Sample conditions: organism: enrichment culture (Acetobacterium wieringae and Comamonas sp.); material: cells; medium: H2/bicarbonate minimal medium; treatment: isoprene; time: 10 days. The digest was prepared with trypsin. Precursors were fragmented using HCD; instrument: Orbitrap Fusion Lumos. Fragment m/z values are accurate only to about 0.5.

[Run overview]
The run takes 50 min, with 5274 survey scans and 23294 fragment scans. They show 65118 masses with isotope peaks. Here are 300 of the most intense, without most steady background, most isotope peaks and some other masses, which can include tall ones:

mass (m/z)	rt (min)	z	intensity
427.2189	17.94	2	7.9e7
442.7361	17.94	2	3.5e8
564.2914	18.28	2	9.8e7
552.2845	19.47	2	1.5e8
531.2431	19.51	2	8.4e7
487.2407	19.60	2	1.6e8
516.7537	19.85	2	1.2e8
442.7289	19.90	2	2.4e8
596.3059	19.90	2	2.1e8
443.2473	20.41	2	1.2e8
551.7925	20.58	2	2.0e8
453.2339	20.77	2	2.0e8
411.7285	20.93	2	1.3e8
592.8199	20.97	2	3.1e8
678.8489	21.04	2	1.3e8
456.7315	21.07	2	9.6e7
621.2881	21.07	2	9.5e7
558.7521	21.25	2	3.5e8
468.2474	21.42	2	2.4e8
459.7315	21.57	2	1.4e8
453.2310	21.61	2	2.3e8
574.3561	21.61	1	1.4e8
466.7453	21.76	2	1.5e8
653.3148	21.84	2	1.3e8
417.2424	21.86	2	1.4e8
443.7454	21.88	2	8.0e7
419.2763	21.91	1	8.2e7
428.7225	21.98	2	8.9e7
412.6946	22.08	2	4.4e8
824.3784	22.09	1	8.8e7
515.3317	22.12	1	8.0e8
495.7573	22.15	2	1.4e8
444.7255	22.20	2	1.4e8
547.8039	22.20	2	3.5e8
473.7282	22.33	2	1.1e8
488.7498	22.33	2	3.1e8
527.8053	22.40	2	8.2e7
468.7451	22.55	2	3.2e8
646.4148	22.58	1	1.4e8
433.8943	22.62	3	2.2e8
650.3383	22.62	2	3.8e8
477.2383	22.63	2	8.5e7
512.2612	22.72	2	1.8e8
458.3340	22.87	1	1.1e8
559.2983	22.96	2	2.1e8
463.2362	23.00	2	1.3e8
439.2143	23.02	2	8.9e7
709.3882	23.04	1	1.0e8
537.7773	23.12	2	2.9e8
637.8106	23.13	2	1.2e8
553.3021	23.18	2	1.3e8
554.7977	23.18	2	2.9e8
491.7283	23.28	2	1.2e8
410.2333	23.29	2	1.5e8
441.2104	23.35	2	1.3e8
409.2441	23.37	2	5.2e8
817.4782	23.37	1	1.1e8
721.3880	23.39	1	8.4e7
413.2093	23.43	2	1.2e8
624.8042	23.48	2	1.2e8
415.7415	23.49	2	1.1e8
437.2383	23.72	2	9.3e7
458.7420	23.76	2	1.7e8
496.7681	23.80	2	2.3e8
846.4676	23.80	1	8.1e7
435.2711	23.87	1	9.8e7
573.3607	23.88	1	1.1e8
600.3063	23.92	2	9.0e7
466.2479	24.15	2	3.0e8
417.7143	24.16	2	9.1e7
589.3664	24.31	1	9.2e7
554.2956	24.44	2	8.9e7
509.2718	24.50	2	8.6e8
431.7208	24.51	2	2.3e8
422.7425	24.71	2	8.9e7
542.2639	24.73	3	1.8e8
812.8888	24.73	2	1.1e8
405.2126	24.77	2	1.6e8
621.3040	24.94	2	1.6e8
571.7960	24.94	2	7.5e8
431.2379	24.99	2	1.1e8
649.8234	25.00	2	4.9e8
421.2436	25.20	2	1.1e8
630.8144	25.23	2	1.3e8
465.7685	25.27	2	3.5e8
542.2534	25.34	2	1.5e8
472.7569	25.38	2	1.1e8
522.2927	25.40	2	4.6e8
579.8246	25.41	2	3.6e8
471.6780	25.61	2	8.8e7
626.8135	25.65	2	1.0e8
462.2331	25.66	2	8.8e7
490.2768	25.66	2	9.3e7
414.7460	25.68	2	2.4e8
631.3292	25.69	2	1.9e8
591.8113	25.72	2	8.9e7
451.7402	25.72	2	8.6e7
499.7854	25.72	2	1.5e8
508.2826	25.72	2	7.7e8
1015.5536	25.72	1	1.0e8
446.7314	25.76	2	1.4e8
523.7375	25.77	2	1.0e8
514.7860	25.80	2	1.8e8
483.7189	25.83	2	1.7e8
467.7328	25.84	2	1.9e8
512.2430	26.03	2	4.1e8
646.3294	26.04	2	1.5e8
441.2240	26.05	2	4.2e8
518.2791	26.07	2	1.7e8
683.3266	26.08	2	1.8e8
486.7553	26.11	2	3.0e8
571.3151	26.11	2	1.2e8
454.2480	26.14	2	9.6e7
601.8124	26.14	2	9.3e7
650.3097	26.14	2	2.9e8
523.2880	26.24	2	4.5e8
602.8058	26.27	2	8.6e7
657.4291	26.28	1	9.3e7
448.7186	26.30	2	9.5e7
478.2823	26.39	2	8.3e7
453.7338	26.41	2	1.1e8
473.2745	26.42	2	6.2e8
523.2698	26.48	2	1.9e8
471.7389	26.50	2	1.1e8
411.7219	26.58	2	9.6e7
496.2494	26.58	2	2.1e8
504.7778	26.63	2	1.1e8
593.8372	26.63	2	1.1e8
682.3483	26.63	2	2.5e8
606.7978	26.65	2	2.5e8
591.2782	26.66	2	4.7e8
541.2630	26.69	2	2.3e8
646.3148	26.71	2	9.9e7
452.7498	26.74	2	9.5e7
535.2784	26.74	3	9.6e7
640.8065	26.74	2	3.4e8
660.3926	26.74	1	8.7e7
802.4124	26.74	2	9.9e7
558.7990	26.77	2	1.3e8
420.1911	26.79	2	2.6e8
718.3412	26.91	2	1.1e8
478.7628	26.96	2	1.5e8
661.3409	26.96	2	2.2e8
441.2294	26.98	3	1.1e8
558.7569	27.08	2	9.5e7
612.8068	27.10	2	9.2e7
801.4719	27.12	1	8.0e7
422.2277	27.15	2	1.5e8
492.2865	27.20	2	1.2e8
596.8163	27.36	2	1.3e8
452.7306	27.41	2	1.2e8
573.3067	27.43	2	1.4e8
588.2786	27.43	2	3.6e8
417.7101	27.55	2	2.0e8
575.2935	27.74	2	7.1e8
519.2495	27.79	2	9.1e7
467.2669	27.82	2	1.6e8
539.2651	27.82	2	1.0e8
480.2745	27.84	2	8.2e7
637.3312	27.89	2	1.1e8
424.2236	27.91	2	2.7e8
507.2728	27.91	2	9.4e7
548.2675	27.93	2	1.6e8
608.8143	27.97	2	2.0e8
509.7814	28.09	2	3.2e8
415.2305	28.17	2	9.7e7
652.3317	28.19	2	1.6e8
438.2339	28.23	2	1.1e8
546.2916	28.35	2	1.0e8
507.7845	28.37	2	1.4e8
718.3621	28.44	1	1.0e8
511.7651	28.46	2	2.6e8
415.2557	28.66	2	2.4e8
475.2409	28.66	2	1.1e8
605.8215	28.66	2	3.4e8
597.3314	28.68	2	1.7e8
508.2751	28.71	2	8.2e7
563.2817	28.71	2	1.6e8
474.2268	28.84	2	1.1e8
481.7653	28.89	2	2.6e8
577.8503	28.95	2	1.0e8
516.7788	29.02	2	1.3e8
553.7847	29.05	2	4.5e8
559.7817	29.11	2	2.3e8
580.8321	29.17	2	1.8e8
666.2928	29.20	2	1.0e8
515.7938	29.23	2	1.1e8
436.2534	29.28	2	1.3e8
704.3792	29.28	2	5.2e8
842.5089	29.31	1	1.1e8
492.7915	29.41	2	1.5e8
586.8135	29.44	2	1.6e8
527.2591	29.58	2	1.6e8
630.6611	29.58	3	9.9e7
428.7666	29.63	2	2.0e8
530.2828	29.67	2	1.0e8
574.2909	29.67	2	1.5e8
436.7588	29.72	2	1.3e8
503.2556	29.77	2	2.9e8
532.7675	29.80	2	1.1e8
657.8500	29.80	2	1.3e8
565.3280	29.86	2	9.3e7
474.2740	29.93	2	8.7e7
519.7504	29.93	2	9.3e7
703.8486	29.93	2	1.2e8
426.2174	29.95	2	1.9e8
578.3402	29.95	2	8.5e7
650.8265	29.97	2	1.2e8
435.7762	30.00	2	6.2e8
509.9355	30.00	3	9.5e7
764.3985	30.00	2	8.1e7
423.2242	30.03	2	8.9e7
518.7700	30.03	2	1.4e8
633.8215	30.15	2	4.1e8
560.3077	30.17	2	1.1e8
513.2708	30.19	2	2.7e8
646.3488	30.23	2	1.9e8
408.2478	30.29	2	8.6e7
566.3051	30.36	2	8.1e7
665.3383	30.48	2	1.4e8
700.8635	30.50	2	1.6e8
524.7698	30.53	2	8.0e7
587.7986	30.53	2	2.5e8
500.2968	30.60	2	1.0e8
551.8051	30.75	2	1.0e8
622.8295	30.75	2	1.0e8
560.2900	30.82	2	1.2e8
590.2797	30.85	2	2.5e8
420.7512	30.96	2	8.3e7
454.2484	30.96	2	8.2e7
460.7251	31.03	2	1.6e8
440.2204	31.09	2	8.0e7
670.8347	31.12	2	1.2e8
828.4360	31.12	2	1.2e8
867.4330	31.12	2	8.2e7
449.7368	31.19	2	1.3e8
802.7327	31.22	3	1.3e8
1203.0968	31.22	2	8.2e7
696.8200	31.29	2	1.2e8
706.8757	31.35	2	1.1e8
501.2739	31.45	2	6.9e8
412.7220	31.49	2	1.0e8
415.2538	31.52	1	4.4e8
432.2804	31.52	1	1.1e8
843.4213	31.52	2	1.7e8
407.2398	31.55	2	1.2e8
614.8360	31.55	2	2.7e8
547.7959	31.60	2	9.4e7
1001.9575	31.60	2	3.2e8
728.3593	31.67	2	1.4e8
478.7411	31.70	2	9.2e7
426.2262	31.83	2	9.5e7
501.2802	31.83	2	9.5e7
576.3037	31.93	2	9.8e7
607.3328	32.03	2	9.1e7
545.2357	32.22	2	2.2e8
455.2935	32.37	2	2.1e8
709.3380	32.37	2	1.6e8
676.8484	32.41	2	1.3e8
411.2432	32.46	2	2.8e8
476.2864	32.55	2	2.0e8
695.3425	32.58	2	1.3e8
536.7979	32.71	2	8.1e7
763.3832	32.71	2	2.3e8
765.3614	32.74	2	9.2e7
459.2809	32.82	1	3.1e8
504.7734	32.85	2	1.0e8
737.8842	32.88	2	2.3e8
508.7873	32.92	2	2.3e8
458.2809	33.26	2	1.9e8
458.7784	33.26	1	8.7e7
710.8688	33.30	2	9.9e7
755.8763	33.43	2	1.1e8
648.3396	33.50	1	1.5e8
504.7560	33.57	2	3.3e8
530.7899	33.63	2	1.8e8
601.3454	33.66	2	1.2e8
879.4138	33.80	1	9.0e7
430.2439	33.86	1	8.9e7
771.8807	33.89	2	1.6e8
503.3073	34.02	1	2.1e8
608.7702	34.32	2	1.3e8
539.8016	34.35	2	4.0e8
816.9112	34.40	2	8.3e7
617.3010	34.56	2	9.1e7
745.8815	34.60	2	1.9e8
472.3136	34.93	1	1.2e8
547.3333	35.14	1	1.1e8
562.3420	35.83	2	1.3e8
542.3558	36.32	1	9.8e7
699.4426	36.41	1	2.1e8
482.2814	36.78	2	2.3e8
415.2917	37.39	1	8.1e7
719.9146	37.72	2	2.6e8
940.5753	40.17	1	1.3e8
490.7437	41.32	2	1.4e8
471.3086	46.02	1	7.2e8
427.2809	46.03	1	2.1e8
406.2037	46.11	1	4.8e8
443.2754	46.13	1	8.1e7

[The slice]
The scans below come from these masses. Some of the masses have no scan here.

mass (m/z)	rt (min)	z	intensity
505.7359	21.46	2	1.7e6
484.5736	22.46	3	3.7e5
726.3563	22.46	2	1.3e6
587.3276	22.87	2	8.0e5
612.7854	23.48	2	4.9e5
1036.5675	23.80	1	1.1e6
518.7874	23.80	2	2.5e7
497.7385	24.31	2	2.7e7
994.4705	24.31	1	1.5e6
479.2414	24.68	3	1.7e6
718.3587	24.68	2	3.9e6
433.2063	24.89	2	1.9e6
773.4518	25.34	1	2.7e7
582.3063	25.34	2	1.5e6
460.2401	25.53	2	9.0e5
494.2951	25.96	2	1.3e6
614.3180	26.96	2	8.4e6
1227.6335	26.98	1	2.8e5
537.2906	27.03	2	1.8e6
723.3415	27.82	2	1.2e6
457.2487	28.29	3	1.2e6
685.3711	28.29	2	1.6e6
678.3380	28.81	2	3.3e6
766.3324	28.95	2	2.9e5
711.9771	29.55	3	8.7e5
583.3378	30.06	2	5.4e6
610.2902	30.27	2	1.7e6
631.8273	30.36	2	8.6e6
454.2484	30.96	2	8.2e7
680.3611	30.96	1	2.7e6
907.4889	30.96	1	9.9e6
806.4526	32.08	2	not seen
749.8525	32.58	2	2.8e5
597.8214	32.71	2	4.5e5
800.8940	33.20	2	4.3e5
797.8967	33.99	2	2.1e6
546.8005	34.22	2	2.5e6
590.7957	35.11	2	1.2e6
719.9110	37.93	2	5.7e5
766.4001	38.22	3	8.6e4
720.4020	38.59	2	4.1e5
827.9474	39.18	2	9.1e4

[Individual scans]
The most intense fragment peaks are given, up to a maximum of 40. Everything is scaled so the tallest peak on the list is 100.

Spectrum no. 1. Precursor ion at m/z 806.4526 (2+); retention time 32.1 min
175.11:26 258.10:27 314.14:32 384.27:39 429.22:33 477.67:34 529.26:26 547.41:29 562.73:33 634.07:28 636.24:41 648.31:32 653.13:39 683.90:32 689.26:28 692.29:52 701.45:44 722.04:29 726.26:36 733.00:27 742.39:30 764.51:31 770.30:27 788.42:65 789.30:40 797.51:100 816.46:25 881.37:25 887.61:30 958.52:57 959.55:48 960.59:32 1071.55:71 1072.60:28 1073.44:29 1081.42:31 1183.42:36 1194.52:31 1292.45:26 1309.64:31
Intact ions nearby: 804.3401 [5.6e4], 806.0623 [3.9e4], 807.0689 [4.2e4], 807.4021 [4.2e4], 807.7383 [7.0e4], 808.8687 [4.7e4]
Sequence: unassigned

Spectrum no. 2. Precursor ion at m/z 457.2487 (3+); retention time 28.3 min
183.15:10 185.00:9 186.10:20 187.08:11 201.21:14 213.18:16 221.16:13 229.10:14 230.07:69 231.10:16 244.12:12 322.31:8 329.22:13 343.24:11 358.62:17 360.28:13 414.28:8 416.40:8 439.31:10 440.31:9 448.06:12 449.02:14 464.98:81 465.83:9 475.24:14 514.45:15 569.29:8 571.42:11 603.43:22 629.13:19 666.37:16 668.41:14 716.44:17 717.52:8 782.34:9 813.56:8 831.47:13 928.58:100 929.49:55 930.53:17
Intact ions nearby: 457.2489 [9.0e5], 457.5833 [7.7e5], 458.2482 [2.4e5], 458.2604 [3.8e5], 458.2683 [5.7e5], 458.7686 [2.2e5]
Sequence: IDNVPDIKDVNK (99%)
Fragment assignments:
| m/z | ion |
|---|---|
| 928.58 | y8 |
| 464.98 | y8 2+ |
| 929.49 | y8 iso1 |
| 603.43 | y5 or b11-H2O 2+ |
| 629.13 | y11 2+ |
| 358.62 | y6 2+ |
| 716.44 | y6 |
| 514.45 | y9 2+ |
| 229.10 | b2 |
| 201.21 | a2 |
| 475.24 | y4 |
| 360.28 | y3 |
| 831.47 | y7 |
| 244.12 | y2-NH3 |
| 571.42 | y10 2+ |
| 343.24 | b3 or y3-NH3 |
| 439.31 | b8-H2O 2+ |
| 416.40 | y7 2+ |
| 717.52 | y6 iso1 |
| 414.28 | a4 |
| 813.56 | y7-H2O |

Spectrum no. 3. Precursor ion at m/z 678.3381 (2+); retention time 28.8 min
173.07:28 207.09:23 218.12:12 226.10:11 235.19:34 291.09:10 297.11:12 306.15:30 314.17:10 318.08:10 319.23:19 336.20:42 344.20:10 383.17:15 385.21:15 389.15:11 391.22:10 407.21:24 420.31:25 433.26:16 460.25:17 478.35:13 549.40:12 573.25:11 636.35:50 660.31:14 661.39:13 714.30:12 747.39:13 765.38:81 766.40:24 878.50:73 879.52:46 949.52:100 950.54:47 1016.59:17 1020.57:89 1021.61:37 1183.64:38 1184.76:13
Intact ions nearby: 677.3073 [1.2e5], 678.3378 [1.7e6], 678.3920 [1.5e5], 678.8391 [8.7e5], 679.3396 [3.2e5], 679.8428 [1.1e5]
Sequence: TAYAALESETTAK (99%)
Fragment assignments:
| m/z | ion |
|---|---|
| 949.52 | y9 |
| 1020.57 | y10 |
| 765.38 | y7 |
| 878.50 | y8 |
| 636.35 | y6 |
| 950.54 | y9 iso1 |
| 879.52 | y8 iso1 |
| 336.20 | b3 |
| 1183.64 | y11 |
| 1021.61 | y10 iso1 |
| 173.07 | b2 |
| 420.31 | y4 |
| 766.40 | y7 iso1 |
| 407.21 | b4 |
| 319.23 | y3 |
| 460.25 | b5-H2O |
| 383.17 | y7 2+ |
| 478.35 | b5 |
| 1184.76 | y11 iso1 |
| 747.39 | y7-H2O |
| 549.40 | y5 |
| 218.12 | y2 |
| 389.15 | b4-H2O |
| 573.25 | b6-H2O |

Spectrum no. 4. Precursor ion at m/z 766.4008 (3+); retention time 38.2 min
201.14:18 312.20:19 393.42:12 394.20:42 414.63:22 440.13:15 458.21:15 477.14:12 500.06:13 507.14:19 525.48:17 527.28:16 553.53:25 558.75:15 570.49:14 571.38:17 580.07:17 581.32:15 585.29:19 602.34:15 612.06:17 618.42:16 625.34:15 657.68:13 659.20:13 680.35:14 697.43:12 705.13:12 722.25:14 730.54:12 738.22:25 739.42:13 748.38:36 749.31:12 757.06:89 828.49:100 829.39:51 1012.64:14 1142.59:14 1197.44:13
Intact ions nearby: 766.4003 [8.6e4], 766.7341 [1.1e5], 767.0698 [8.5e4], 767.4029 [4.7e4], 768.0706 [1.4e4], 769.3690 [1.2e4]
Sequence: EVNDIIANEGTEALPITVVDGK (60%)
Fragment assignments:
| m/z | ion |
|---|---|
| 828.49 | y8 |
| 829.39 | y8 iso1 |
| 507.14 | y10 2+ |
| 201.14 | a2 |
| 571.38 | b5 or y11 2+ |
| 618.42 | y6 |
| 458.21 | b4 |
| 440.13 | b4-H2O |
| 1012.64 | y10 |

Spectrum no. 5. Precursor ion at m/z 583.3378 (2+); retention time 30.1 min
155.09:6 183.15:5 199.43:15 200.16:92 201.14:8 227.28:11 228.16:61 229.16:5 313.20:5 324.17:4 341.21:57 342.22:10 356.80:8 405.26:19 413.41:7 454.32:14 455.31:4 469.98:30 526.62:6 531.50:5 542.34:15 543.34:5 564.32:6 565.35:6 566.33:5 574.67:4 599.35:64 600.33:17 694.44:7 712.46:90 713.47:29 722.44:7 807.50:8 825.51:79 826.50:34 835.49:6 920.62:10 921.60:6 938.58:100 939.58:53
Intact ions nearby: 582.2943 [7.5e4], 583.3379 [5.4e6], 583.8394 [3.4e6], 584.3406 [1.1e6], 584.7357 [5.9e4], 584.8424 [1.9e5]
Sequence: NILILGHGGSGK (99%)
Fragment assignments:
| m/z | ion |
|---|---|
| 938.58 | y10 |
| 200.16 | a2 |
| 712.46 | y8 |
| 825.51 | y9 |
| 599.35 | y7 |
| 228.16 | b2 |
| 341.21 | b3 |
| 939.58 | y10 iso1 |
| 826.50 | y9 iso1 |
| 469.98 | y10 2+ |
| 713.47 | y8 iso1 |
| 405.26 | y5 |
| 600.33 | y7 iso1 |
| 542.34 | y6 |
| 454.32 | b4 |
| 920.62 | y10-H2O |
| 356.80 | y8 2+ |
| 807.50 | y9-H2O |
| 694.44 | y8-H2O |
| 413.41 | y9 2+ |
| 543.34 | y6 iso1 |
| 313.20 | a3 |
| 455.31 | b4 iso1 |
| 324.17 | b3-NH3 |

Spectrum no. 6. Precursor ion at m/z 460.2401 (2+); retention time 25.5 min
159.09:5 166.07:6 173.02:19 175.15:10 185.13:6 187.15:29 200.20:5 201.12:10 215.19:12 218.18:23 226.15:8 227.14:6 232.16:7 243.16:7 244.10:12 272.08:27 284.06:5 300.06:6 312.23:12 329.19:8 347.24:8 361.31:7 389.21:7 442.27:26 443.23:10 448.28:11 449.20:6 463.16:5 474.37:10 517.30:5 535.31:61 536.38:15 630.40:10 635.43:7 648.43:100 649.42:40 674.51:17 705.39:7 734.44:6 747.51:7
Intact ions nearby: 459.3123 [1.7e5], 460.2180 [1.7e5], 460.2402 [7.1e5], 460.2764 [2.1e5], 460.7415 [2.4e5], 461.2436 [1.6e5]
Sequence: DGVLSTEAK (99%)
Fragment assignments:
| m/z | ion |
|---|---|
| 648.43 | y6 |
| 535.31 | y5 |
| 649.42 | y6 iso1 |
| 272.08 | b3 |
| 218.18 | y2 |
| 173.02 | b2 |
| 536.38 | y5 iso1 |
| 244.10 | a3 |
| 448.28 | y4 |
| 201.12 | y2-NH3 |
| 630.40 | y6-H2O |
| 347.24 | y3 |
| 329.19 | y3-H2O |
| 747.51 | y7 |
| 200.20 | y2-H2O |
| 517.30 | y5-H2O |

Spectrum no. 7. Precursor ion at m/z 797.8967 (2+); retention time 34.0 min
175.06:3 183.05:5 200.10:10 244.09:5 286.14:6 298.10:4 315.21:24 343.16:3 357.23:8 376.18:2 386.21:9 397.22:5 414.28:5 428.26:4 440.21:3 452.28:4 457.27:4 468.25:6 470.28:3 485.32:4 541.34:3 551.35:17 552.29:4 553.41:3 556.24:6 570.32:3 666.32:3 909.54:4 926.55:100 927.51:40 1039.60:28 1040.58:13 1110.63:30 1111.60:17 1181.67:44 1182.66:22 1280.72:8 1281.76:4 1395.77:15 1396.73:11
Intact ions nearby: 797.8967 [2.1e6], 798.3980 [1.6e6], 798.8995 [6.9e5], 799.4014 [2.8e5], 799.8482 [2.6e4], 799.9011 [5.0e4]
Sequence: AQDVAALPYDVYNR (99%)
Fragment assignments:
| m/z | ion |
|---|---|
| 926.55 | y7 |
| 1181.67 | y10 |
| 927.51 | y7 iso1 |
| 1110.63 | y9 |
| 1039.60 | y8 |
| 315.21 | b3 |
| 1182.66 | y10 iso1 |
| 1111.60 | y9 iso1 |
| 551.35 | y4 |
| 1395.77 | y12 |
| 1040.58 | y8 iso1 |
| 1396.73 | y12 iso1 |
| 200.10 | b2 |
| 386.21 | a4 |
| 1280.72 | y11 |
| 468.25 | b5-NH3 |
| 414.28 | b4 |
| 397.22 | b4-NH3 |
| 183.05 | b2-NH3 |
| 552.29 | y4 iso1 |
| 452.28 | y3 |
| 485.32 | b5 |
| 298.10 | b3-NH3 |
| 909.54 | y7-NH3 |
| 457.27 | a5 |
| 1281.76 | y11 iso1 |
| 666.32 | y5 |
| 175.06 | y1 |

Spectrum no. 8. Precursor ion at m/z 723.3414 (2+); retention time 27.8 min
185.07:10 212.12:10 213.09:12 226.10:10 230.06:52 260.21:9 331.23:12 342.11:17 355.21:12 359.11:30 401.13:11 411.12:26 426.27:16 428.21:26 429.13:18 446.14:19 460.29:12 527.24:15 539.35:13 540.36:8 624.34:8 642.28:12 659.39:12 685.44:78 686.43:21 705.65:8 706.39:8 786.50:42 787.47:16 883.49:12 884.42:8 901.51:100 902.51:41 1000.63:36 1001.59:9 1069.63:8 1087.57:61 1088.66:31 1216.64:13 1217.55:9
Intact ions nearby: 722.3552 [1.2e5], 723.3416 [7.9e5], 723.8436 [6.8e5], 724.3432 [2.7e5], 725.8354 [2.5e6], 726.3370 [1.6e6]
Sequence: DNESVDTPQEALK (99%)
Fragment assignments:
| m/z | ion |
|---|---|
| 901.51 | y8 |
| 685.44 | y6 |
| 1087.57 | y10 |
| 230.06 | b2 |
| 786.50 | y7 |
| 902.51 | y8 iso1 |
| 1000.63 | y9 |
| 1088.66 | y10 iso1 |
| 359.11 | b3 |
| 428.21 | b4-H2O |
| 686.43 | y6 iso1 |
| 446.14 | b4 |
| 342.11 | b3-NH3 |
| 787.47 | y7 iso1 |
| 527.24 | b5-H2O |
| 1216.64 | y11 |
| 213.09 | b2-NH3 |
| 460.29 | y4 |
| 883.49 | y8-H2O |
| 331.23 | y3 |
| 642.28 | b6-H2O |
| 212.12 | b2-H2O |
| 1001.59 | y9 iso1 |
| 1217.55 | y11 iso1 |
| 260.21 | y2 |
| 1069.63 | y10-H2O |

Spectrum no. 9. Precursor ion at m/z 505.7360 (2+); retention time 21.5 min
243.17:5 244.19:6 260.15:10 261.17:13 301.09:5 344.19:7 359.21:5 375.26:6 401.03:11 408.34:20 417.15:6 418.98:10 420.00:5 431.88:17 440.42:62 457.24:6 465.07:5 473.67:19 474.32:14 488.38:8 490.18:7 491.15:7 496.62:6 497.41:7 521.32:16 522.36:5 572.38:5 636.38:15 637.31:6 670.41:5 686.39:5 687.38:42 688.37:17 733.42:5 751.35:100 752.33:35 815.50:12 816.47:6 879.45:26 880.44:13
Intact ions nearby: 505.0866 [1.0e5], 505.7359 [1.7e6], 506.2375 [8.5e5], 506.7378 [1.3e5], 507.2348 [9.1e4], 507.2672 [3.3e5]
Sequence: MKDDLM[Oxidation]NK (99%)
Fragment assignments:
| m/z | ion |
|---|---|
| 751.35 | y6 |
| 440.42 | y7 2+ |
| 752.33 | y6 iso1 |
| 879.45 | y7 |
| 408.34 | y3 |
| 521.32 | y4 |
| 636.38 | y5 |
| 880.44 | y7 iso1 |
| 261.17 | y2 |
| 260.15 | b2 |
| 490.18 | b4 |
| 244.19 | y2-NH3 |
| 637.31 | y5 iso1 |
| 375.26 | b3 |
| 522.36 | y4 iso1 |

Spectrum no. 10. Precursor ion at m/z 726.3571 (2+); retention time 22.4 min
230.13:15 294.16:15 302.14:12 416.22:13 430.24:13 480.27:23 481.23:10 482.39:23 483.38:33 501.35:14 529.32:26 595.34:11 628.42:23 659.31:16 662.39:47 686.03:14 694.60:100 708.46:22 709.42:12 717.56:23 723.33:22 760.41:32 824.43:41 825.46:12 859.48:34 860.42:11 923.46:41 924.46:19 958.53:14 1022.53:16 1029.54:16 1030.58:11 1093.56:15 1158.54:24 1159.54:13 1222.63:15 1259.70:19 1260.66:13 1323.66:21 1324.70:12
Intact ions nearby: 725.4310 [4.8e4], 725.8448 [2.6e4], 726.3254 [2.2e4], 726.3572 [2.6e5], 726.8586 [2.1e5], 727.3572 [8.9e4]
Sequence: KTEAVVTGADGEM[Oxidation]K (99%)
Fragment assignments:
| m/z | ion |
|---|---|
| 662.39 | y13 2+ |
| 824.43 | y8 |
| 923.46 | y9 |
| 529.32 | b5 |
| 1158.54 | b12 |
| 628.42 | b6 |
| 717.56 | precursor-H2O 2+ |
| 480.27 | y4 |
| 723.33 | y7 |
| 1323.66 | y13 |
| 924.46 | y9 iso1 |
| 1022.53 | y10 |
| 1029.54 | b11 |
| 1222.63 | y12 |
| 1093.56 | y11 |
| 230.13 | b2 |
| 294.16 | y2 |
| 501.35 | a5 |
| 1159.54 | b12 iso1 |
| 430.24 | b4 |
| 825.46 | y8 iso1 |
| 1324.70 | y13 iso1 |
| 1030.58 | b11 iso1 |
| 595.34 | y5 |

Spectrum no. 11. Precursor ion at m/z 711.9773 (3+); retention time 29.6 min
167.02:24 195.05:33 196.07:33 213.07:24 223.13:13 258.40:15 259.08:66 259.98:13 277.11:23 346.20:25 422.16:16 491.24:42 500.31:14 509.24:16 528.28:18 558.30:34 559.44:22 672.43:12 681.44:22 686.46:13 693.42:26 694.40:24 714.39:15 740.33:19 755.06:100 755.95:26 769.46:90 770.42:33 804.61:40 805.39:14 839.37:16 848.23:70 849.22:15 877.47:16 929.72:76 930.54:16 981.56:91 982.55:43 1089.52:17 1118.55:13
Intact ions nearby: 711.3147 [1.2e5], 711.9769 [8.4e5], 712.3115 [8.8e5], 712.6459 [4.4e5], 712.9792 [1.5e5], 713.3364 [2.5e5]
Sequence: EM[Oxidation]YSVFNEHPDPNPDAQK (99%)
Fragment assignments:
| m/z | ion |
|---|---|
| 755.06 | y13 2+ |
| 981.56 | y9 |
| 769.46 | y7 |
| 929.72 | y16 2+ |
| 848.23 | y15 2+ |
| 259.08 | b2-H2O |
| 982.55 | y9 iso1 |
| 491.24 | y9 2+ |
| 804.61 | y14 2+ |
| 558.30 | y5 |
| 770.42 | y7 iso1 |
| 346.20 | y3 |
| 277.11 | b2 |
| 681.44 | y12 2+ |
| 839.37 | y15-NH3 2+ or y15-H2O 2+ |
| 509.24 | b4-H2O |
| 422.16 | b3-H2O |
| 1118.55 | y10 |
| 672.43 | y6 |

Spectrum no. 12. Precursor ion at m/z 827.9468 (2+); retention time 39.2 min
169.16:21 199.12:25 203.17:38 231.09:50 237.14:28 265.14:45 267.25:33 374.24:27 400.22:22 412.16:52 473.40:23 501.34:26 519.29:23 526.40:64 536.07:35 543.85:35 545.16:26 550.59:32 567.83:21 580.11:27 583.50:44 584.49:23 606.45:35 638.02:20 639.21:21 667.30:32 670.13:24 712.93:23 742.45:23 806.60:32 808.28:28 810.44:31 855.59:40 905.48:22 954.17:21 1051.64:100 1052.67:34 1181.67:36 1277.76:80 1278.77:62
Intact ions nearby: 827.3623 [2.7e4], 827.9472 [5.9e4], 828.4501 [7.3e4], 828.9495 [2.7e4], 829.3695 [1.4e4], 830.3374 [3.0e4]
Sequence: MVFPEPVIAQAVEPK (90%)
Fragment assignments:
| m/z | ion |
|---|---|
| 1051.64 | y10 |
| 1277.76 | y12 |
| 526.40 | y10 2+ |
| 1278.77 | y12 iso1 |
| 231.09 | b2 |
| 855.59 | y8 |
| 203.17 | a2 |
| 1052.67 | y10 iso1 |
| 712.93 | y13 2+ |
| 742.45 | y7 |
| 639.21 | y12 2+ |

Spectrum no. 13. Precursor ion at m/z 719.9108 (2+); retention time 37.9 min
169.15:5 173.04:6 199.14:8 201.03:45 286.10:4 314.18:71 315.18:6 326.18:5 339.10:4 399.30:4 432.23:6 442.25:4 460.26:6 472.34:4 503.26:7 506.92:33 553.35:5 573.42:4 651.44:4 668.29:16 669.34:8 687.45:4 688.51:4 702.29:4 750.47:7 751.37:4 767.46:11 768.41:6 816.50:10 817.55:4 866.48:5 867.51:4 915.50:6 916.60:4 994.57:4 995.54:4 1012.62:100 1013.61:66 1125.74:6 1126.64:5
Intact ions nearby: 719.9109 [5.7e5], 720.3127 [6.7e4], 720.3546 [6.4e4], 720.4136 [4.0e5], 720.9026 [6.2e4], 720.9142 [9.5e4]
Sequence: AELIPVENLDVVK (99%)
Fragment assignments:
| m/z | ion |
|---|---|
| 1012.62 | y9 |
| 314.18 | b3 |
| 1013.61 | y9 iso1 |
| 201.03 | b2 |
| 506.92 | y9 2+ |
| 816.50 | y7 |
| 173.04 | a2 |
| 915.50 | y8 |
| 460.26 | y4 |
| 1125.74 | y10 |
| 866.48 | b8 |
| 1126.64 | y10 iso1 |
| 286.10 | a3 |
| 687.45 | y6 |
| 995.54 | y9-NH3 |
| 573.42 | y5 |
| 994.57 | y9-H2O |
| 399.30 | a4 |
| 442.25 | y4-H2O |
| 916.60 | y8 iso1 |
| 817.55 | y7 iso1 |

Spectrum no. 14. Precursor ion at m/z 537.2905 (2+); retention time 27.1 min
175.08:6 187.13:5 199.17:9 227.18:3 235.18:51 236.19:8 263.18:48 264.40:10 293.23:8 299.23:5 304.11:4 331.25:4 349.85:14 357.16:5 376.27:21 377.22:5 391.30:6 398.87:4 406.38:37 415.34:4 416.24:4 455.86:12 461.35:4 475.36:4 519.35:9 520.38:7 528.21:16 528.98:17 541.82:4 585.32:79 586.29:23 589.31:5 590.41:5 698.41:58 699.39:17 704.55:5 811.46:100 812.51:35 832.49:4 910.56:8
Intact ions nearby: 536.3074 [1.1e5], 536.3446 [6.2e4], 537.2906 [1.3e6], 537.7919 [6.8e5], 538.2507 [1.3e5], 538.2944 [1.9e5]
Sequence: YVLIGHSER (99%)
Fragment assignments:
| m/z | ion |
|---|---|
| 811.46 | y7 |
| 585.32 | y5 |
| 698.41 | y6 |
| 235.18 | a2 |
| 263.18 | b2 |
| 406.38 | y7 2+ |
| 812.51 | y7 iso1 |
| 586.29 | y5 iso1 |
| 376.27 | b3 |
| 699.39 | y6 iso1 |
| 349.85 | y6 2+ |
| 455.86 | y8 2+ |
| 293.23 | y5 2+ |
| 910.56 | y8 |
| 391.30 | y3 |
| 175.08 | y1 |
| 377.22 | b3 iso1 |
| 304.11 | y2 |
| 461.35 | a4 |

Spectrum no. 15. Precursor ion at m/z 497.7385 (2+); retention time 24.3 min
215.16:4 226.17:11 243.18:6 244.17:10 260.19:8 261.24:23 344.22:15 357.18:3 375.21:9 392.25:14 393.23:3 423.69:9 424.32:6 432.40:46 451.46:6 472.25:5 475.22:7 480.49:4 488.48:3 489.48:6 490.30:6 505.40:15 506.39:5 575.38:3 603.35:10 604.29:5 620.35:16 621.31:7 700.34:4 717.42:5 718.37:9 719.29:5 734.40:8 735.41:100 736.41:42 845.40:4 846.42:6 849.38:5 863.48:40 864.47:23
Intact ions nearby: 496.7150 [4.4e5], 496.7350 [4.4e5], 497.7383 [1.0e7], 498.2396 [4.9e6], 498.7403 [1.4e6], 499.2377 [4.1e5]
Relative to scan 9, the neutral mass is about 16.00 Da lighter. The peaks in common include that scan's b2, b3, b4 and y2. Moved by the same mass: that scan's y3 to 392.25, y4 to 505.40, y5 to 620.35, y6 to 735.41, y7 to 863.48.
Sequence: MKDDLMNK (99%)
Fragment assignments:
| m/z | ion |
|---|---|
| 735.41 | y6 |
| 432.40 | y7 2+ |
| 736.41 | y6 iso1 |
| 863.48 | y7 |
| 261.24 | y2 |
| 864.47 | y7 iso1 |
| 620.35 | y5 |
| 505.40 | y4 |
| 392.25 | y3 |
| 244.17 | y2-NH3 |
| 603.35 | b5 |
| 718.37 | y6-NH3 |
| 375.21 | b3 |
| 734.40 | b6 |
| 260.19 | b2 |
| 621.31 | y5 iso1 |
| 490.30 | b4 |
| 846.42 | y7-NH3 |
| 719.29 | y6-NH3 iso1 |
| 472.25 | b4-H2O |
| 506.39 | y4 iso1 |
| 604.29 | b5 iso1 |
| 845.40 | y7-H2O |
| 575.38 | a5 |
| 393.23 | y3 iso1 |
| 357.18 | b3-H2O |

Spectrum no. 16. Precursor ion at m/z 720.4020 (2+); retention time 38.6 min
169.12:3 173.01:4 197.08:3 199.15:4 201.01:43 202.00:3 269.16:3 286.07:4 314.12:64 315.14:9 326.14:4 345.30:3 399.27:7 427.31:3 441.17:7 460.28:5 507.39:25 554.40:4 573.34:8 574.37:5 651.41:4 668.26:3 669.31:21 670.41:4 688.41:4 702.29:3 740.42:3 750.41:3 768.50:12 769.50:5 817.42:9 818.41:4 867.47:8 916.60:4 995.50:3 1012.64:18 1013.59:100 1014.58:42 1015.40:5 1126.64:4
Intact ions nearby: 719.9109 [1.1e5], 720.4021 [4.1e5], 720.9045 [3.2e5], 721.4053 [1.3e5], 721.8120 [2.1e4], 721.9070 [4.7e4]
Against scan 13, the neutral mass is about 0.98 Da heavier. The peaks in common include that scan's b2, b3, y4, y5 and y9 2+.
Sequence: AELIPVEN[Deamidated]LDVVK (98%)
Fragment assignments:
| m/z | ion |
|---|---|
| 1013.59 | y9 |
| 314.12 | b3 |
| 201.01 | b2 |
| 1014.58 | y9 iso1 |
| 507.39 | y9 2+ |
| 817.42 | y7 |
| 573.34 | y5 |
| 867.47 | b8 |
| 399.27 | a4 |
| 460.28 | y4 |
| 916.60 | y8 |
| 173.01 | a2 |
| 1126.64 | y10 |
| 818.41 | y7 iso1 |
| 688.41 | y6 |
| 345.30 | y3 |
| 427.31 | b4 |
| 995.50 | y9-H2O |

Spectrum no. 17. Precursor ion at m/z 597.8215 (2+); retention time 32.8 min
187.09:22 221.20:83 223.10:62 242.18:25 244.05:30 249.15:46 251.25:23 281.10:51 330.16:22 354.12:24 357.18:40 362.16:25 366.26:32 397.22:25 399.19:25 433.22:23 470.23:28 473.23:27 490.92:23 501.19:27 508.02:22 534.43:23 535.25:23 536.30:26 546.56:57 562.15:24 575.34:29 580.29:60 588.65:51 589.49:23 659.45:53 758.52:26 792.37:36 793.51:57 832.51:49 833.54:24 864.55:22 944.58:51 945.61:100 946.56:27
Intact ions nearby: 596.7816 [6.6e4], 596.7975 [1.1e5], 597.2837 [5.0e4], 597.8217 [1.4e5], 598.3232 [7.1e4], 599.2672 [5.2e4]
Sequence: SYDAVILATGGK (99%)
Fragment assignments:
| m/z | ion |
|---|---|
| 223.10 | a2 |
| 546.56 | y6 |
| 659.45 | y7 |
| 944.58 | y10 |
| 588.65 | precursor-H2O 2+ |
| 366.26 | b3 |
| 536.30 | b5 |
| 758.52 | y8 |
| 362.16 | y4 |
| 251.25 | b2 |
| 433.22 | y5 |
| 330.16 | y7 2+ |
| 187.09 | y2-NH3 |

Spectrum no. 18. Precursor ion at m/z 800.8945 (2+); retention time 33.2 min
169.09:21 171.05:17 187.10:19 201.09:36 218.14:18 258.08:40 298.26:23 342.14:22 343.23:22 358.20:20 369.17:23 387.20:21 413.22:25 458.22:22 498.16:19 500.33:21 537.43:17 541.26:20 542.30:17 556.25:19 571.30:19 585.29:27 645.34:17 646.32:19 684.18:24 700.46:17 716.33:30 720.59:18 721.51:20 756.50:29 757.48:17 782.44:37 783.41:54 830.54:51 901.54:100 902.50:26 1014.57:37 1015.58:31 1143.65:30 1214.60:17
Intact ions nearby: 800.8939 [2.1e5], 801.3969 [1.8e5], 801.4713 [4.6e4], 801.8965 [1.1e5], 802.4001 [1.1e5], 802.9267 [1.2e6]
Sequence: AEGEAELANAANELAK (99%)
Fragment assignments:
| m/z | ion |
|---|---|
| 901.54 | y9 |
| 830.54 | y8 |
| 258.08 | b3 |
| 1014.57 | y10 |
| 201.09 | b2 |
| 1143.65 | y11 |
| 716.33 | y7 |
| 756.50 | y15-H2O 2+ |
| 902.50 | y9 iso1 |
| 369.17 | b4-H2O |
| 458.22 | b5 |
| 387.20 | b4 |
| 556.25 | y5-H2O |
| 218.14 | y2 |
| 700.46 | b7 |
| 1214.60 | y12 |
| 645.34 | y6 |

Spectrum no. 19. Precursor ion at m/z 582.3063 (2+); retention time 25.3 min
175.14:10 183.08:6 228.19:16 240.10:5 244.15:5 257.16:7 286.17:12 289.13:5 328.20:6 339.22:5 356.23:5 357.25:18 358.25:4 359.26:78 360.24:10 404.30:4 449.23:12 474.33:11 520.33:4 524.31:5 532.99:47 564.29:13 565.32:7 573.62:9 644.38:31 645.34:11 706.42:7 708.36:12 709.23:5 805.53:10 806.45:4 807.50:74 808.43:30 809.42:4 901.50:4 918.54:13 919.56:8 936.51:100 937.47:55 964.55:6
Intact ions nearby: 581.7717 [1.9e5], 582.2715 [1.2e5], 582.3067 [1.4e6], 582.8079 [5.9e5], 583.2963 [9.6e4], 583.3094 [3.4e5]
Sequence: VKEYGIDPSR (99%)
Fragment assignments:
| m/z | ion |
|---|---|
| 936.51 | y8 |
| 359.26 | y3 |
| 807.50 | y7 |
| 937.47 | y8 iso1 |
| 532.99 | y9 2+ |
| 644.38 | y6 |
| 808.43 | y7 iso1 |
| 357.25 | b3 |
| 228.19 | b2 |
| 918.54 | y8-H2O |
| 645.34 | y6 iso1 |
| 474.33 | y4 |
| 175.14 | y1 |
| 360.24 | y3 iso1 |
| 805.53 | b7 |
| 573.62 | precursor-H2O 2+ |
| 244.15 | y2-H2O |
| 339.22 | b3-H2O |
| 358.25 | b3 iso1 |
| 806.45 | b7 iso1 |
| 404.30 | y7 2+ |
| 520.33 | b4 |

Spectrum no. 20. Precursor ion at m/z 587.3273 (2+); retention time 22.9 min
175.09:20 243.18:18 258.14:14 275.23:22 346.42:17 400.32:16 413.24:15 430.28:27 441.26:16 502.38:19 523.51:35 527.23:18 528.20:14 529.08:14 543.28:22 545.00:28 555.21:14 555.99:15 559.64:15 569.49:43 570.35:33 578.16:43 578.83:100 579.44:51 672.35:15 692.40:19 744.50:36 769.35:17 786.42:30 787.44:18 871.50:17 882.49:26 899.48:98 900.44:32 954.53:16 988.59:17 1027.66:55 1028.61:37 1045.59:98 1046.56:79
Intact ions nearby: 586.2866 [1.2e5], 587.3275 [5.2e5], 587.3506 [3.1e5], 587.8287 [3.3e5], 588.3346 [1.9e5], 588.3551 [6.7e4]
Sequence: KGEDIENLKK (99%)
Fragment assignments:
| m/z | ion |
|---|---|
| 899.48 | b8 |
| 1045.59 | y9 |
| 1046.56 | y9 iso1 |
| 1027.66 | b9 |
| 578.16 | precursor-H2O 2+ |
| 1028.61 | b9 iso1 |
| 744.50 | y6 |
| 523.51 | y9 2+ |
| 900.44 | b8 iso1 |
| 786.42 | b7 |
| 430.28 | b4 |
| 882.49 | b8-NH3 |
| 543.28 | b5 |
| 275.23 | y2 |
| 502.38 | y4 |
| 787.44 | b7 iso1 |
| 871.50 | a8 |
| 769.35 | b7-NH3 |
| 988.59 | y8 |
| 672.35 | b6 |
| 413.24 | b4-NH3 |
| 258.14 | y2-NH3 |

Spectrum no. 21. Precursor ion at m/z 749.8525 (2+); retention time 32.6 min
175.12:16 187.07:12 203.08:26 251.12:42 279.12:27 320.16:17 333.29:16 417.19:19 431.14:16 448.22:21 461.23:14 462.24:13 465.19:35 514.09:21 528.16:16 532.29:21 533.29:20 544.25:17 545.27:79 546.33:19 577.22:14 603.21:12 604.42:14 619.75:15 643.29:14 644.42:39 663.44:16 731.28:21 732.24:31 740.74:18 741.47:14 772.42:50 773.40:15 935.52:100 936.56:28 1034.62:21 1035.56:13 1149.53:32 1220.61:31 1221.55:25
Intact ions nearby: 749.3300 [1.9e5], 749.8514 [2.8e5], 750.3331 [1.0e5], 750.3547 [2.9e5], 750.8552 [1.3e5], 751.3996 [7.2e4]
Sequence: FMADVYQVPASDR (99%)
Fragment assignments:
| m/z | ion |
|---|---|
| 935.52 | y8 |
| 545.27 | y5 |
| 772.42 | y7 |
| 251.12 | a2 |
| 644.42 | y6 |
| 465.19 | b4 |
| 1149.53 | y10 |
| 1220.61 | y11 |
| 936.56 | y8 iso1 |
| 279.12 | b2 |
| 1221.55 | y11 iso1 |
| 1034.62 | y9 |
| 448.22 | y4 |
| 740.74 | precursor-H2O 2+ |
| 175.12 | y1 |
| 431.14 | y4-NH3 |
| 528.16 | y5-NH3 |
| 773.40 | y7 iso1 |
| 1035.56 | y9 iso1 |

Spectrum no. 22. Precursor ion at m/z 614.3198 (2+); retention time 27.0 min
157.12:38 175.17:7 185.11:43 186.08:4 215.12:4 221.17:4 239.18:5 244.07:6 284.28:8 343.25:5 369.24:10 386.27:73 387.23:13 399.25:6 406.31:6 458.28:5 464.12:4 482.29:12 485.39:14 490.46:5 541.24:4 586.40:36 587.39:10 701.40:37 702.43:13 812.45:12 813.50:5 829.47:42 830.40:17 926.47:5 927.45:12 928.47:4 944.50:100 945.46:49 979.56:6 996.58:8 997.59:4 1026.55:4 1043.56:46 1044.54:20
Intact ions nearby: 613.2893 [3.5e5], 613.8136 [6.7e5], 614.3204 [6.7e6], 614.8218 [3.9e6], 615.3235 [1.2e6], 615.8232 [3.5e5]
Sequence: ALVDQDTVPNR (99%)
Fragment assignments:
| m/z | ion |
|---|---|
| 944.50 | y8 |
| 386.27 | y3 |
| 945.46 | y8 iso1 |
| 1043.56 | y9 |
| 185.11 | b2 |
| 829.47 | y7 |
| 157.12 | a2 or y1-H2O |
| 701.40 | y6 |
| 586.40 | y5 |
| 1044.54 | y9 iso1 |
| 830.40 | y7 iso1 |
| 485.39 | y4 |
| 702.43 | y6 iso1 |
| 387.23 | y3 iso1 |
| 927.45 | y8-NH3 |
| 812.45 | y7-NH3 |
| 369.24 | y3-NH3 |
| 587.39 | y5 iso1 |
| 284.28 | b3 |
| 175.17 | y1 |
| 406.31 | y7-H2O 2+ |
| 399.25 | b4 |
| 926.47 | y8-H2O |
| 813.50 | y7-NH3 iso1 |
| 1026.55 | y9-NH3 |
| 928.47 | y8-NH3 iso1 |

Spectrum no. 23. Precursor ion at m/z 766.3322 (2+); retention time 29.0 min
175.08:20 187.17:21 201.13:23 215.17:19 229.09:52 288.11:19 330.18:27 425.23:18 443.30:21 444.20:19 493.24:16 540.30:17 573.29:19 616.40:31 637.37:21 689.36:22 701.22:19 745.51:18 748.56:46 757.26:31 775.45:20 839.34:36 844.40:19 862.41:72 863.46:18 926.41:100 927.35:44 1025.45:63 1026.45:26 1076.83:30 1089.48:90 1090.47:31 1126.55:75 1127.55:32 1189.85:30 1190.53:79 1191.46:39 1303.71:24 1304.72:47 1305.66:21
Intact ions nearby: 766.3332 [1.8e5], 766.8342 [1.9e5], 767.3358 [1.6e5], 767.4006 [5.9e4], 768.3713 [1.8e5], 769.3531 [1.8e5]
Sequence: IDITYSSDEAM[Oxidation]DR (99%)
Fragment assignments:
| m/z | ion |
|---|---|
| 926.41 | y8 |
| 1089.48 | y9 |
| 1190.53 | y10 |
| 229.09 | b2 |
| 927.35 | y8 iso1 |
| 1191.46 | y10 iso1 |
| 839.34 | y7 |
| 757.26 | precursor-H2O 2+ |
| 1090.47 | y9 iso1 |
| 1303.71 | y11 |
| 201.13 | a2 |
| 637.37 | y5 |
| 443.30 | b4 |
| 175.08 | y1 |
| 425.23 | b4-H2O |

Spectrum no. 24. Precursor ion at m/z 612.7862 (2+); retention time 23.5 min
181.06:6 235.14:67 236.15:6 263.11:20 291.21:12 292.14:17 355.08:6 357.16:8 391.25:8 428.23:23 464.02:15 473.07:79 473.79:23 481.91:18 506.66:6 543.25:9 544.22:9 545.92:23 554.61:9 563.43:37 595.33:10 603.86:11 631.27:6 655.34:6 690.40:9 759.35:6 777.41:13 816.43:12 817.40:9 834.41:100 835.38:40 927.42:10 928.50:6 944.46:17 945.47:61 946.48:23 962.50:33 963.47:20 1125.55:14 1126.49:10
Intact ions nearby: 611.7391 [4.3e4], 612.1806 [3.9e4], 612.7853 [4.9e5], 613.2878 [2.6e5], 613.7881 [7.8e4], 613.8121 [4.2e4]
Sequence: VYQGSFDHSGK (99%)
Fragment assignments:
| m/z | ion |
|---|---|
| 834.41 | y8 |
| 235.14 | a2 |
| 945.47 | y9-NH3 |
| 835.38 | y8 iso1 |
| 563.43 | y10 2+ |
| 962.50 | y9 |
| 946.48 | y9-NH3 iso1 |
| 428.23 | y4 |
| 263.11 | b2 |
| 963.47 | y9 iso1 |
| 481.91 | y9 2+ |
| 944.46 | y9-H2O |
| 1125.55 | y10 |
| 777.41 | y7 |
| 816.43 | y8-H2O |
| 291.21 | y3 |
| 603.86 | precursor-H2O 2+ |
| 1126.49 | y10 iso1 |
| 543.25 | y5 |
| 690.40 | y6 |
| 391.25 | b3 |
| 759.35 | y7-H2O |

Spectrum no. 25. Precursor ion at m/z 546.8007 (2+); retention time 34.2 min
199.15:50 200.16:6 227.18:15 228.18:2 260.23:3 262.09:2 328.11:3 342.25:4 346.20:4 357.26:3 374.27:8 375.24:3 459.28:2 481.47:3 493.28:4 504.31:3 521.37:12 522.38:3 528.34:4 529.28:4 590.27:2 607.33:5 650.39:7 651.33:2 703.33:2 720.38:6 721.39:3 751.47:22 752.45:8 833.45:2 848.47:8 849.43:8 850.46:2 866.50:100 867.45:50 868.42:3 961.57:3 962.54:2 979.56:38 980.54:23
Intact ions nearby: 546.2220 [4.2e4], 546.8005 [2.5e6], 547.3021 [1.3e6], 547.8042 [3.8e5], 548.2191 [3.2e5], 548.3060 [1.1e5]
Sequence: ILDTEFNLK (99%)
Fragment assignments:
| m/z | ion |
|---|---|
| 866.50 | y7 |
| 199.15 | a2 |
| 867.45 | y7 iso1 |
| 979.56 | y8 |
| 980.54 | y8 iso1 |
| 751.47 | y6 |
| 227.18 | b2 |
| 521.37 | y4 |
| 752.45 | y6 iso1 |
| 848.47 | y7-H2O |
| 374.27 | y3 |
| 650.39 | y5 |
| 342.25 | b3 |
| 961.57 | y8-H2O |
| 522.38 | y4 iso1 |
| 504.31 | y4-NH3 |
| 357.26 | y3-NH3 |
| 375.24 | y3 iso1 |
| 260.23 | y2 |
| 651.33 | y5 iso1 |
| 833.45 | b7 |

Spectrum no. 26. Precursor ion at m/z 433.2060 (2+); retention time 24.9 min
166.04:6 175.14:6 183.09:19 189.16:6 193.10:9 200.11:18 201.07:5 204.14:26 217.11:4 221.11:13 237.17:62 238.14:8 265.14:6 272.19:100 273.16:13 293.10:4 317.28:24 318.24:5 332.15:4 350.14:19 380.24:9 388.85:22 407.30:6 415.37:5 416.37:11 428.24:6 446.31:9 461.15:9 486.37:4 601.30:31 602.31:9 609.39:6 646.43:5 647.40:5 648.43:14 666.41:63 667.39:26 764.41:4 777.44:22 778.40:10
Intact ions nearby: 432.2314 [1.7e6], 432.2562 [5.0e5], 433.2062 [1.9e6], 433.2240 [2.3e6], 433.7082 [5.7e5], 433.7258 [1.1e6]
Sequence: TYDVDPR (95%)
Fragment assignments:
| m/z | ion |
|---|---|
| 272.19 | y2 |
| 237.17 | a2 |
| 601.30 | y5 |
| 602.31 | y5 iso1 |
| 461.15 | b4-H2O |
| 380.24 | b3 |
| 265.14 | b2 |
| 175.14 | y1 |
| 764.41 | y6 |
| 486.37 | y4 |

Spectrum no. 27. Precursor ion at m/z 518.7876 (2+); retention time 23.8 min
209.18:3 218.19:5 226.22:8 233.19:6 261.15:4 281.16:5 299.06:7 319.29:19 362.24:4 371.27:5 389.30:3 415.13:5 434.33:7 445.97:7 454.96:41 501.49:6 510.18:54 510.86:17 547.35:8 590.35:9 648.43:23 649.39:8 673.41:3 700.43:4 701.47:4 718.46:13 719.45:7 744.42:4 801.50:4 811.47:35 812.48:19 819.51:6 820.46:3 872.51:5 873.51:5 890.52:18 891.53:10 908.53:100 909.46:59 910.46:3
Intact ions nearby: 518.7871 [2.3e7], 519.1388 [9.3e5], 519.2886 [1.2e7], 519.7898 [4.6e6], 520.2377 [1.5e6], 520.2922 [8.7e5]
Sequence: KPYTIDTAK (99%)
Fragment assignments:
| m/z | ion |
|---|---|
| 908.53 | y8 |
| 909.46 | y8 iso1 |
| 510.18 | precursor-H2O 2+ |
| 454.96 | y8 2+ |
| 811.47 | y7 |
| 648.43 | y6 |
| 319.29 | y3 |
| 812.48 | y7 iso1 |
| 890.52 | b8 |
| 718.46 | b6 |
| 226.22 | b2 |
| 649.39 | y6 iso1 |
| 547.35 | y5 |
| 719.45 | b6 iso1 |
| 434.33 | y4 |
| 819.51 | b7 |
| 218.19 | y2 |
| 872.51 | b8-H2O |
| 371.27 | b3-H2O |
| 701.47 | b6-NH3 |
| 801.50 | b7-H2O |
| 700.43 | b6-H2O |
| 209.18 | b2-NH3 |
| 820.46 | b7 iso1 |
| 389.30 | b3 |

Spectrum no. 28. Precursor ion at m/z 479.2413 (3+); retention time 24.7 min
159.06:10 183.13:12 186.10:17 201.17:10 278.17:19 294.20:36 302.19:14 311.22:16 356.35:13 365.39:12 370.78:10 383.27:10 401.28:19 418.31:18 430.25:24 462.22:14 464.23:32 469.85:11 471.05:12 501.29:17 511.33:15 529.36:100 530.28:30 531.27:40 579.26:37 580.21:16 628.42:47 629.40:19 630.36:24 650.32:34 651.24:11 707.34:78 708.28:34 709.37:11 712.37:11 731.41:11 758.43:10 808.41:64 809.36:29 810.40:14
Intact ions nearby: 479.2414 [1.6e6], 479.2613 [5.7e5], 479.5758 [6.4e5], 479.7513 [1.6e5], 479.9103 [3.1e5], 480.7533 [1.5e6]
Against scan 10, this peptide measures about 16.00 Da lighter. Recurring here: scan 10's b4, b5 and b6. Shifted by that mass: that scan's y2 to 278.17, y4 to 464.23, y5 to 579.26, y7 to 707.34, y8 to 808.41.
Sequence: KTEAVVTGADGEMK (99%)
Fragment assignments:
| m/z | ion |
|---|---|
| 529.36 | b5 |
| 707.34 | y7 |
| 808.41 | y8 |
| 628.42 | b6 |
| 579.26 | y5 |
| 650.32 | y6 |
| 708.28 | y7 iso1 |
| 464.23 | y4 |
| 530.28 | b5 iso1 |
| 809.36 | y8 iso1 |
| 430.25 | b4 |
| 278.17 | y2 |
| 629.40 | b6 iso1 |
| 501.29 | a5 |
| 580.21 | y5 iso1 |
| 511.33 | b5-H2O |
| 356.35 | b7-H2O 2+ |
| 365.39 | b7 2+ |
| 651.24 | y6 iso1 |

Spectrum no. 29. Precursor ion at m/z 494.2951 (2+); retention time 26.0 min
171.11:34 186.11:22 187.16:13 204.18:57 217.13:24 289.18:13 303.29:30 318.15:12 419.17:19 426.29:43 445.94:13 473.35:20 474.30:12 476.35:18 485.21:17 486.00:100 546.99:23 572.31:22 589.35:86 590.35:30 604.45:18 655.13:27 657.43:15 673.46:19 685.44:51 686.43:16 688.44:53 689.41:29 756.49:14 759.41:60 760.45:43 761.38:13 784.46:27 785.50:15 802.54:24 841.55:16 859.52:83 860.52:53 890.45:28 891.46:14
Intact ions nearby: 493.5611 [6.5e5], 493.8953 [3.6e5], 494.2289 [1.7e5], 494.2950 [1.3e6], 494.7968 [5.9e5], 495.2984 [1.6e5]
Sequence: KGESIGIVGK (99%)
Fragment assignments:
| m/z | ion |
|---|---|
| 859.52 | y9 |
| 204.18 | y2 |
| 860.52 | y9 iso1 |
| 685.44 | b7 |
| 303.29 | y3 |
| 784.46 | b8 |
| 802.54 | y8 |
| 572.31 | b6 |
| 186.11 | b2 |
| 473.35 | y5 |
| 673.46 | y7 |
| 485.21 | precursor-H2O 2+ |
| 686.43 | b7 iso1 |
| 841.55 | b9 |
| 657.43 | a7 |
| 756.49 | a8 |

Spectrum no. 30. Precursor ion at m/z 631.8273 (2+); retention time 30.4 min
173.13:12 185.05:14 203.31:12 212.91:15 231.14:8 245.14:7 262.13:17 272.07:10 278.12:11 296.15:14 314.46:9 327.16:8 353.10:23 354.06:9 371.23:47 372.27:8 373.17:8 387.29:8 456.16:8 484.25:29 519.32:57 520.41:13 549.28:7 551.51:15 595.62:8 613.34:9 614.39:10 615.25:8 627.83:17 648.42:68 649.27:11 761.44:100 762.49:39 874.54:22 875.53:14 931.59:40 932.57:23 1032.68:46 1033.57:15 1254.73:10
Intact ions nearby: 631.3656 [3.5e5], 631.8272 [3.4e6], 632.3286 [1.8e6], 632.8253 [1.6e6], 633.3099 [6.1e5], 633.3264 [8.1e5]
Sequence: ETTGLIEGSIDK (99%)
Fragment assignments:
| m/z | ion |
|---|---|
| 761.44 | y7 |
| 648.42 | y6 |
| 519.32 | y5 |
| 371.23 | b4-H2O |
| 1032.68 | y10 |
| 931.59 | y9 |
| 762.49 | y7 iso1 |
| 484.25 | b5-H2O |
| 932.57 | y9 iso1 |
| 874.54 | y8 |
| 262.13 | y2 |
| 1033.57 | y10 iso1 |
| 875.53 | y8 iso1 |
| 520.41 | y5 iso1 |
| 649.27 | y6 iso1 |
| 372.27 | b4-H2O iso1 |
| 231.14 | b2 |
| 245.14 | y2-NH3 |

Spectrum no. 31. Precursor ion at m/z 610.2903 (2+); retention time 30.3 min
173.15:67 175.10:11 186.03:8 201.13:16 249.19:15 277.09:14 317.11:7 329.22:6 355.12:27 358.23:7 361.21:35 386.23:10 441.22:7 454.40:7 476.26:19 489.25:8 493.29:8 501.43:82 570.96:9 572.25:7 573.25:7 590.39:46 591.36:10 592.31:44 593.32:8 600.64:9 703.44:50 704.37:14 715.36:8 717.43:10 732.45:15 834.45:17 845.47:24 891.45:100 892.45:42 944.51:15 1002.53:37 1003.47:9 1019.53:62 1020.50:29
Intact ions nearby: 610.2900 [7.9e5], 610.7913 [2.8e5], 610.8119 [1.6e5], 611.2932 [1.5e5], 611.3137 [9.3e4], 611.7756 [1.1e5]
Sequence: SIQGMLNDGER (99%)
Fragment assignments:
| m/z | ion |
|---|---|
| 891.45 | y8 |
| 501.43 | y9-H2O 2+ |
| 173.15 | a2 |
| 1019.53 | y9 |
| 703.44 | y6 |
| 590.39 | y5 |
| 892.45 | y8 iso1 |
| 1002.53 | y9-NH3 |
| 361.21 | y3 |
| 1020.50 | y9 iso1 |
| 476.26 | y4 |
| 834.45 | y7 |
| 201.13 | b2 |
| 704.37 | y6 iso1 |
| 175.10 | y1 |
| 591.36 | y5 iso1 |
| 386.23 | b4 |
| 1003.47 | y9-NH3 iso1 |
| 489.25 | a5 |
| 358.23 | a4 |
| 573.25 | y5-NH3 |
| 572.25 | y5-H2O |
| 329.22 | b3 |

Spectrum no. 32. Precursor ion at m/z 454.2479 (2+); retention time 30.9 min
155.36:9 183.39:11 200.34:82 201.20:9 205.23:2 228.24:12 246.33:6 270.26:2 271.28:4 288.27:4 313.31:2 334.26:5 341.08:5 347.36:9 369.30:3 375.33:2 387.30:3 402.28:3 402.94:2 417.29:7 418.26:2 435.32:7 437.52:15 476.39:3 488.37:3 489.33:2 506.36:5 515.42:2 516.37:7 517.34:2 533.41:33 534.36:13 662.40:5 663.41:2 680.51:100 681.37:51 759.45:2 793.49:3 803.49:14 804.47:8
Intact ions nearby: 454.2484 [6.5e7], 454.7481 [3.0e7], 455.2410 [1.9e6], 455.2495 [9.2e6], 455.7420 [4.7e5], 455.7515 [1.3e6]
Sequence: NIFGETVK (99%)
Fragment assignments:
| m/z | ion |
|---|---|
| 680.51 | y6 |
| 200.34 | a2 |
| 681.37 | y6 iso1 |
| 533.41 | y5 |
| 534.36 | y5 iso1 |
| 228.24 | b2 |
| 347.36 | y3 or a3 |
| 516.37 | y5-NH3 |
| 246.33 | y2 |
| 662.40 | b6 |
| 476.39 | y4 |
| 793.49 | y7 |
| 515.42 | y5-H2O |
| 517.34 | y5-NH3 iso1 |
| 375.33 | b3 |

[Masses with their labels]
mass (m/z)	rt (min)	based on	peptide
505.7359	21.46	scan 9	MKDDLM[Oxidation]NK
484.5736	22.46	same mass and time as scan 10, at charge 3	KTEAVVTGADGEM[Oxidation]K
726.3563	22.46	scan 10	KTEAVVTGADGEM[Oxidation]K
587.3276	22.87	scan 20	KGEDIENLKK
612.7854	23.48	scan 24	VYQGSFDHSGK
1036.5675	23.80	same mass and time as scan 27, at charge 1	KPYTIDTAK
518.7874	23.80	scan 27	KPYTIDTAK
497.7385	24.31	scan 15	MKDDLMNK
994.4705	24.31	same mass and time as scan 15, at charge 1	MKDDLMNK
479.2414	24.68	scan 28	KTEAVVTGADGEMK
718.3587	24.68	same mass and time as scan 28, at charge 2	KTEAVVTGADGEMK
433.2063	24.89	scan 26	TYDVDPR
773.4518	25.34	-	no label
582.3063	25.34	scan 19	VKEYGIDPSR
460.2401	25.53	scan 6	DGVLSTEAK
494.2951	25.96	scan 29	KGESIGIVGK
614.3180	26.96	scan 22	ALVDQDTVPNR
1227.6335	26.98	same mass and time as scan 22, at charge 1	ALVDQDTVPNR
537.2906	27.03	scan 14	YVLIGHSER
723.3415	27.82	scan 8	DNESVDTPQEALK
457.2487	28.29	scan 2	IDNVPDIKDVNK
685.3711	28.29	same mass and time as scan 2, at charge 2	IDNVPDIKDVNK
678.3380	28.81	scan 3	TAYAALESETTAK
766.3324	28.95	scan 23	IDITYSSDEAM[Oxidation]DR
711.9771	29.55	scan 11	EM[Oxidation]YSVFNEHPDPNPDAQK
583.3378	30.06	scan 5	NILILGHGGSGK
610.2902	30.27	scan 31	SIQGMLNDGER
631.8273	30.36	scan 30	ETTGLIEGSIDK
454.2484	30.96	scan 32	NIFGETVK
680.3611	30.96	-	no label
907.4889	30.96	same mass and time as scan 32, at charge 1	NIFGETVK
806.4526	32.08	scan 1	no label
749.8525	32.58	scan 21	FMADVYQVPASDR
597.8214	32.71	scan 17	SYDAVILATGGK
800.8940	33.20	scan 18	AEGEAELANAANELAK
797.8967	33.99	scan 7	AQDVAALPYDVYNR
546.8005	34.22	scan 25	ILDTEFNLK
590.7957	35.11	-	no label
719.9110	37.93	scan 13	AELIPVENLDVVK
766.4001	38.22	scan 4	EVNDIIANEGTEALPITVVDGK (uncertain)
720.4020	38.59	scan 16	AELIPVEN[Deamidated]LDVVK
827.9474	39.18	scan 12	MVFPEPVIAQAVEPK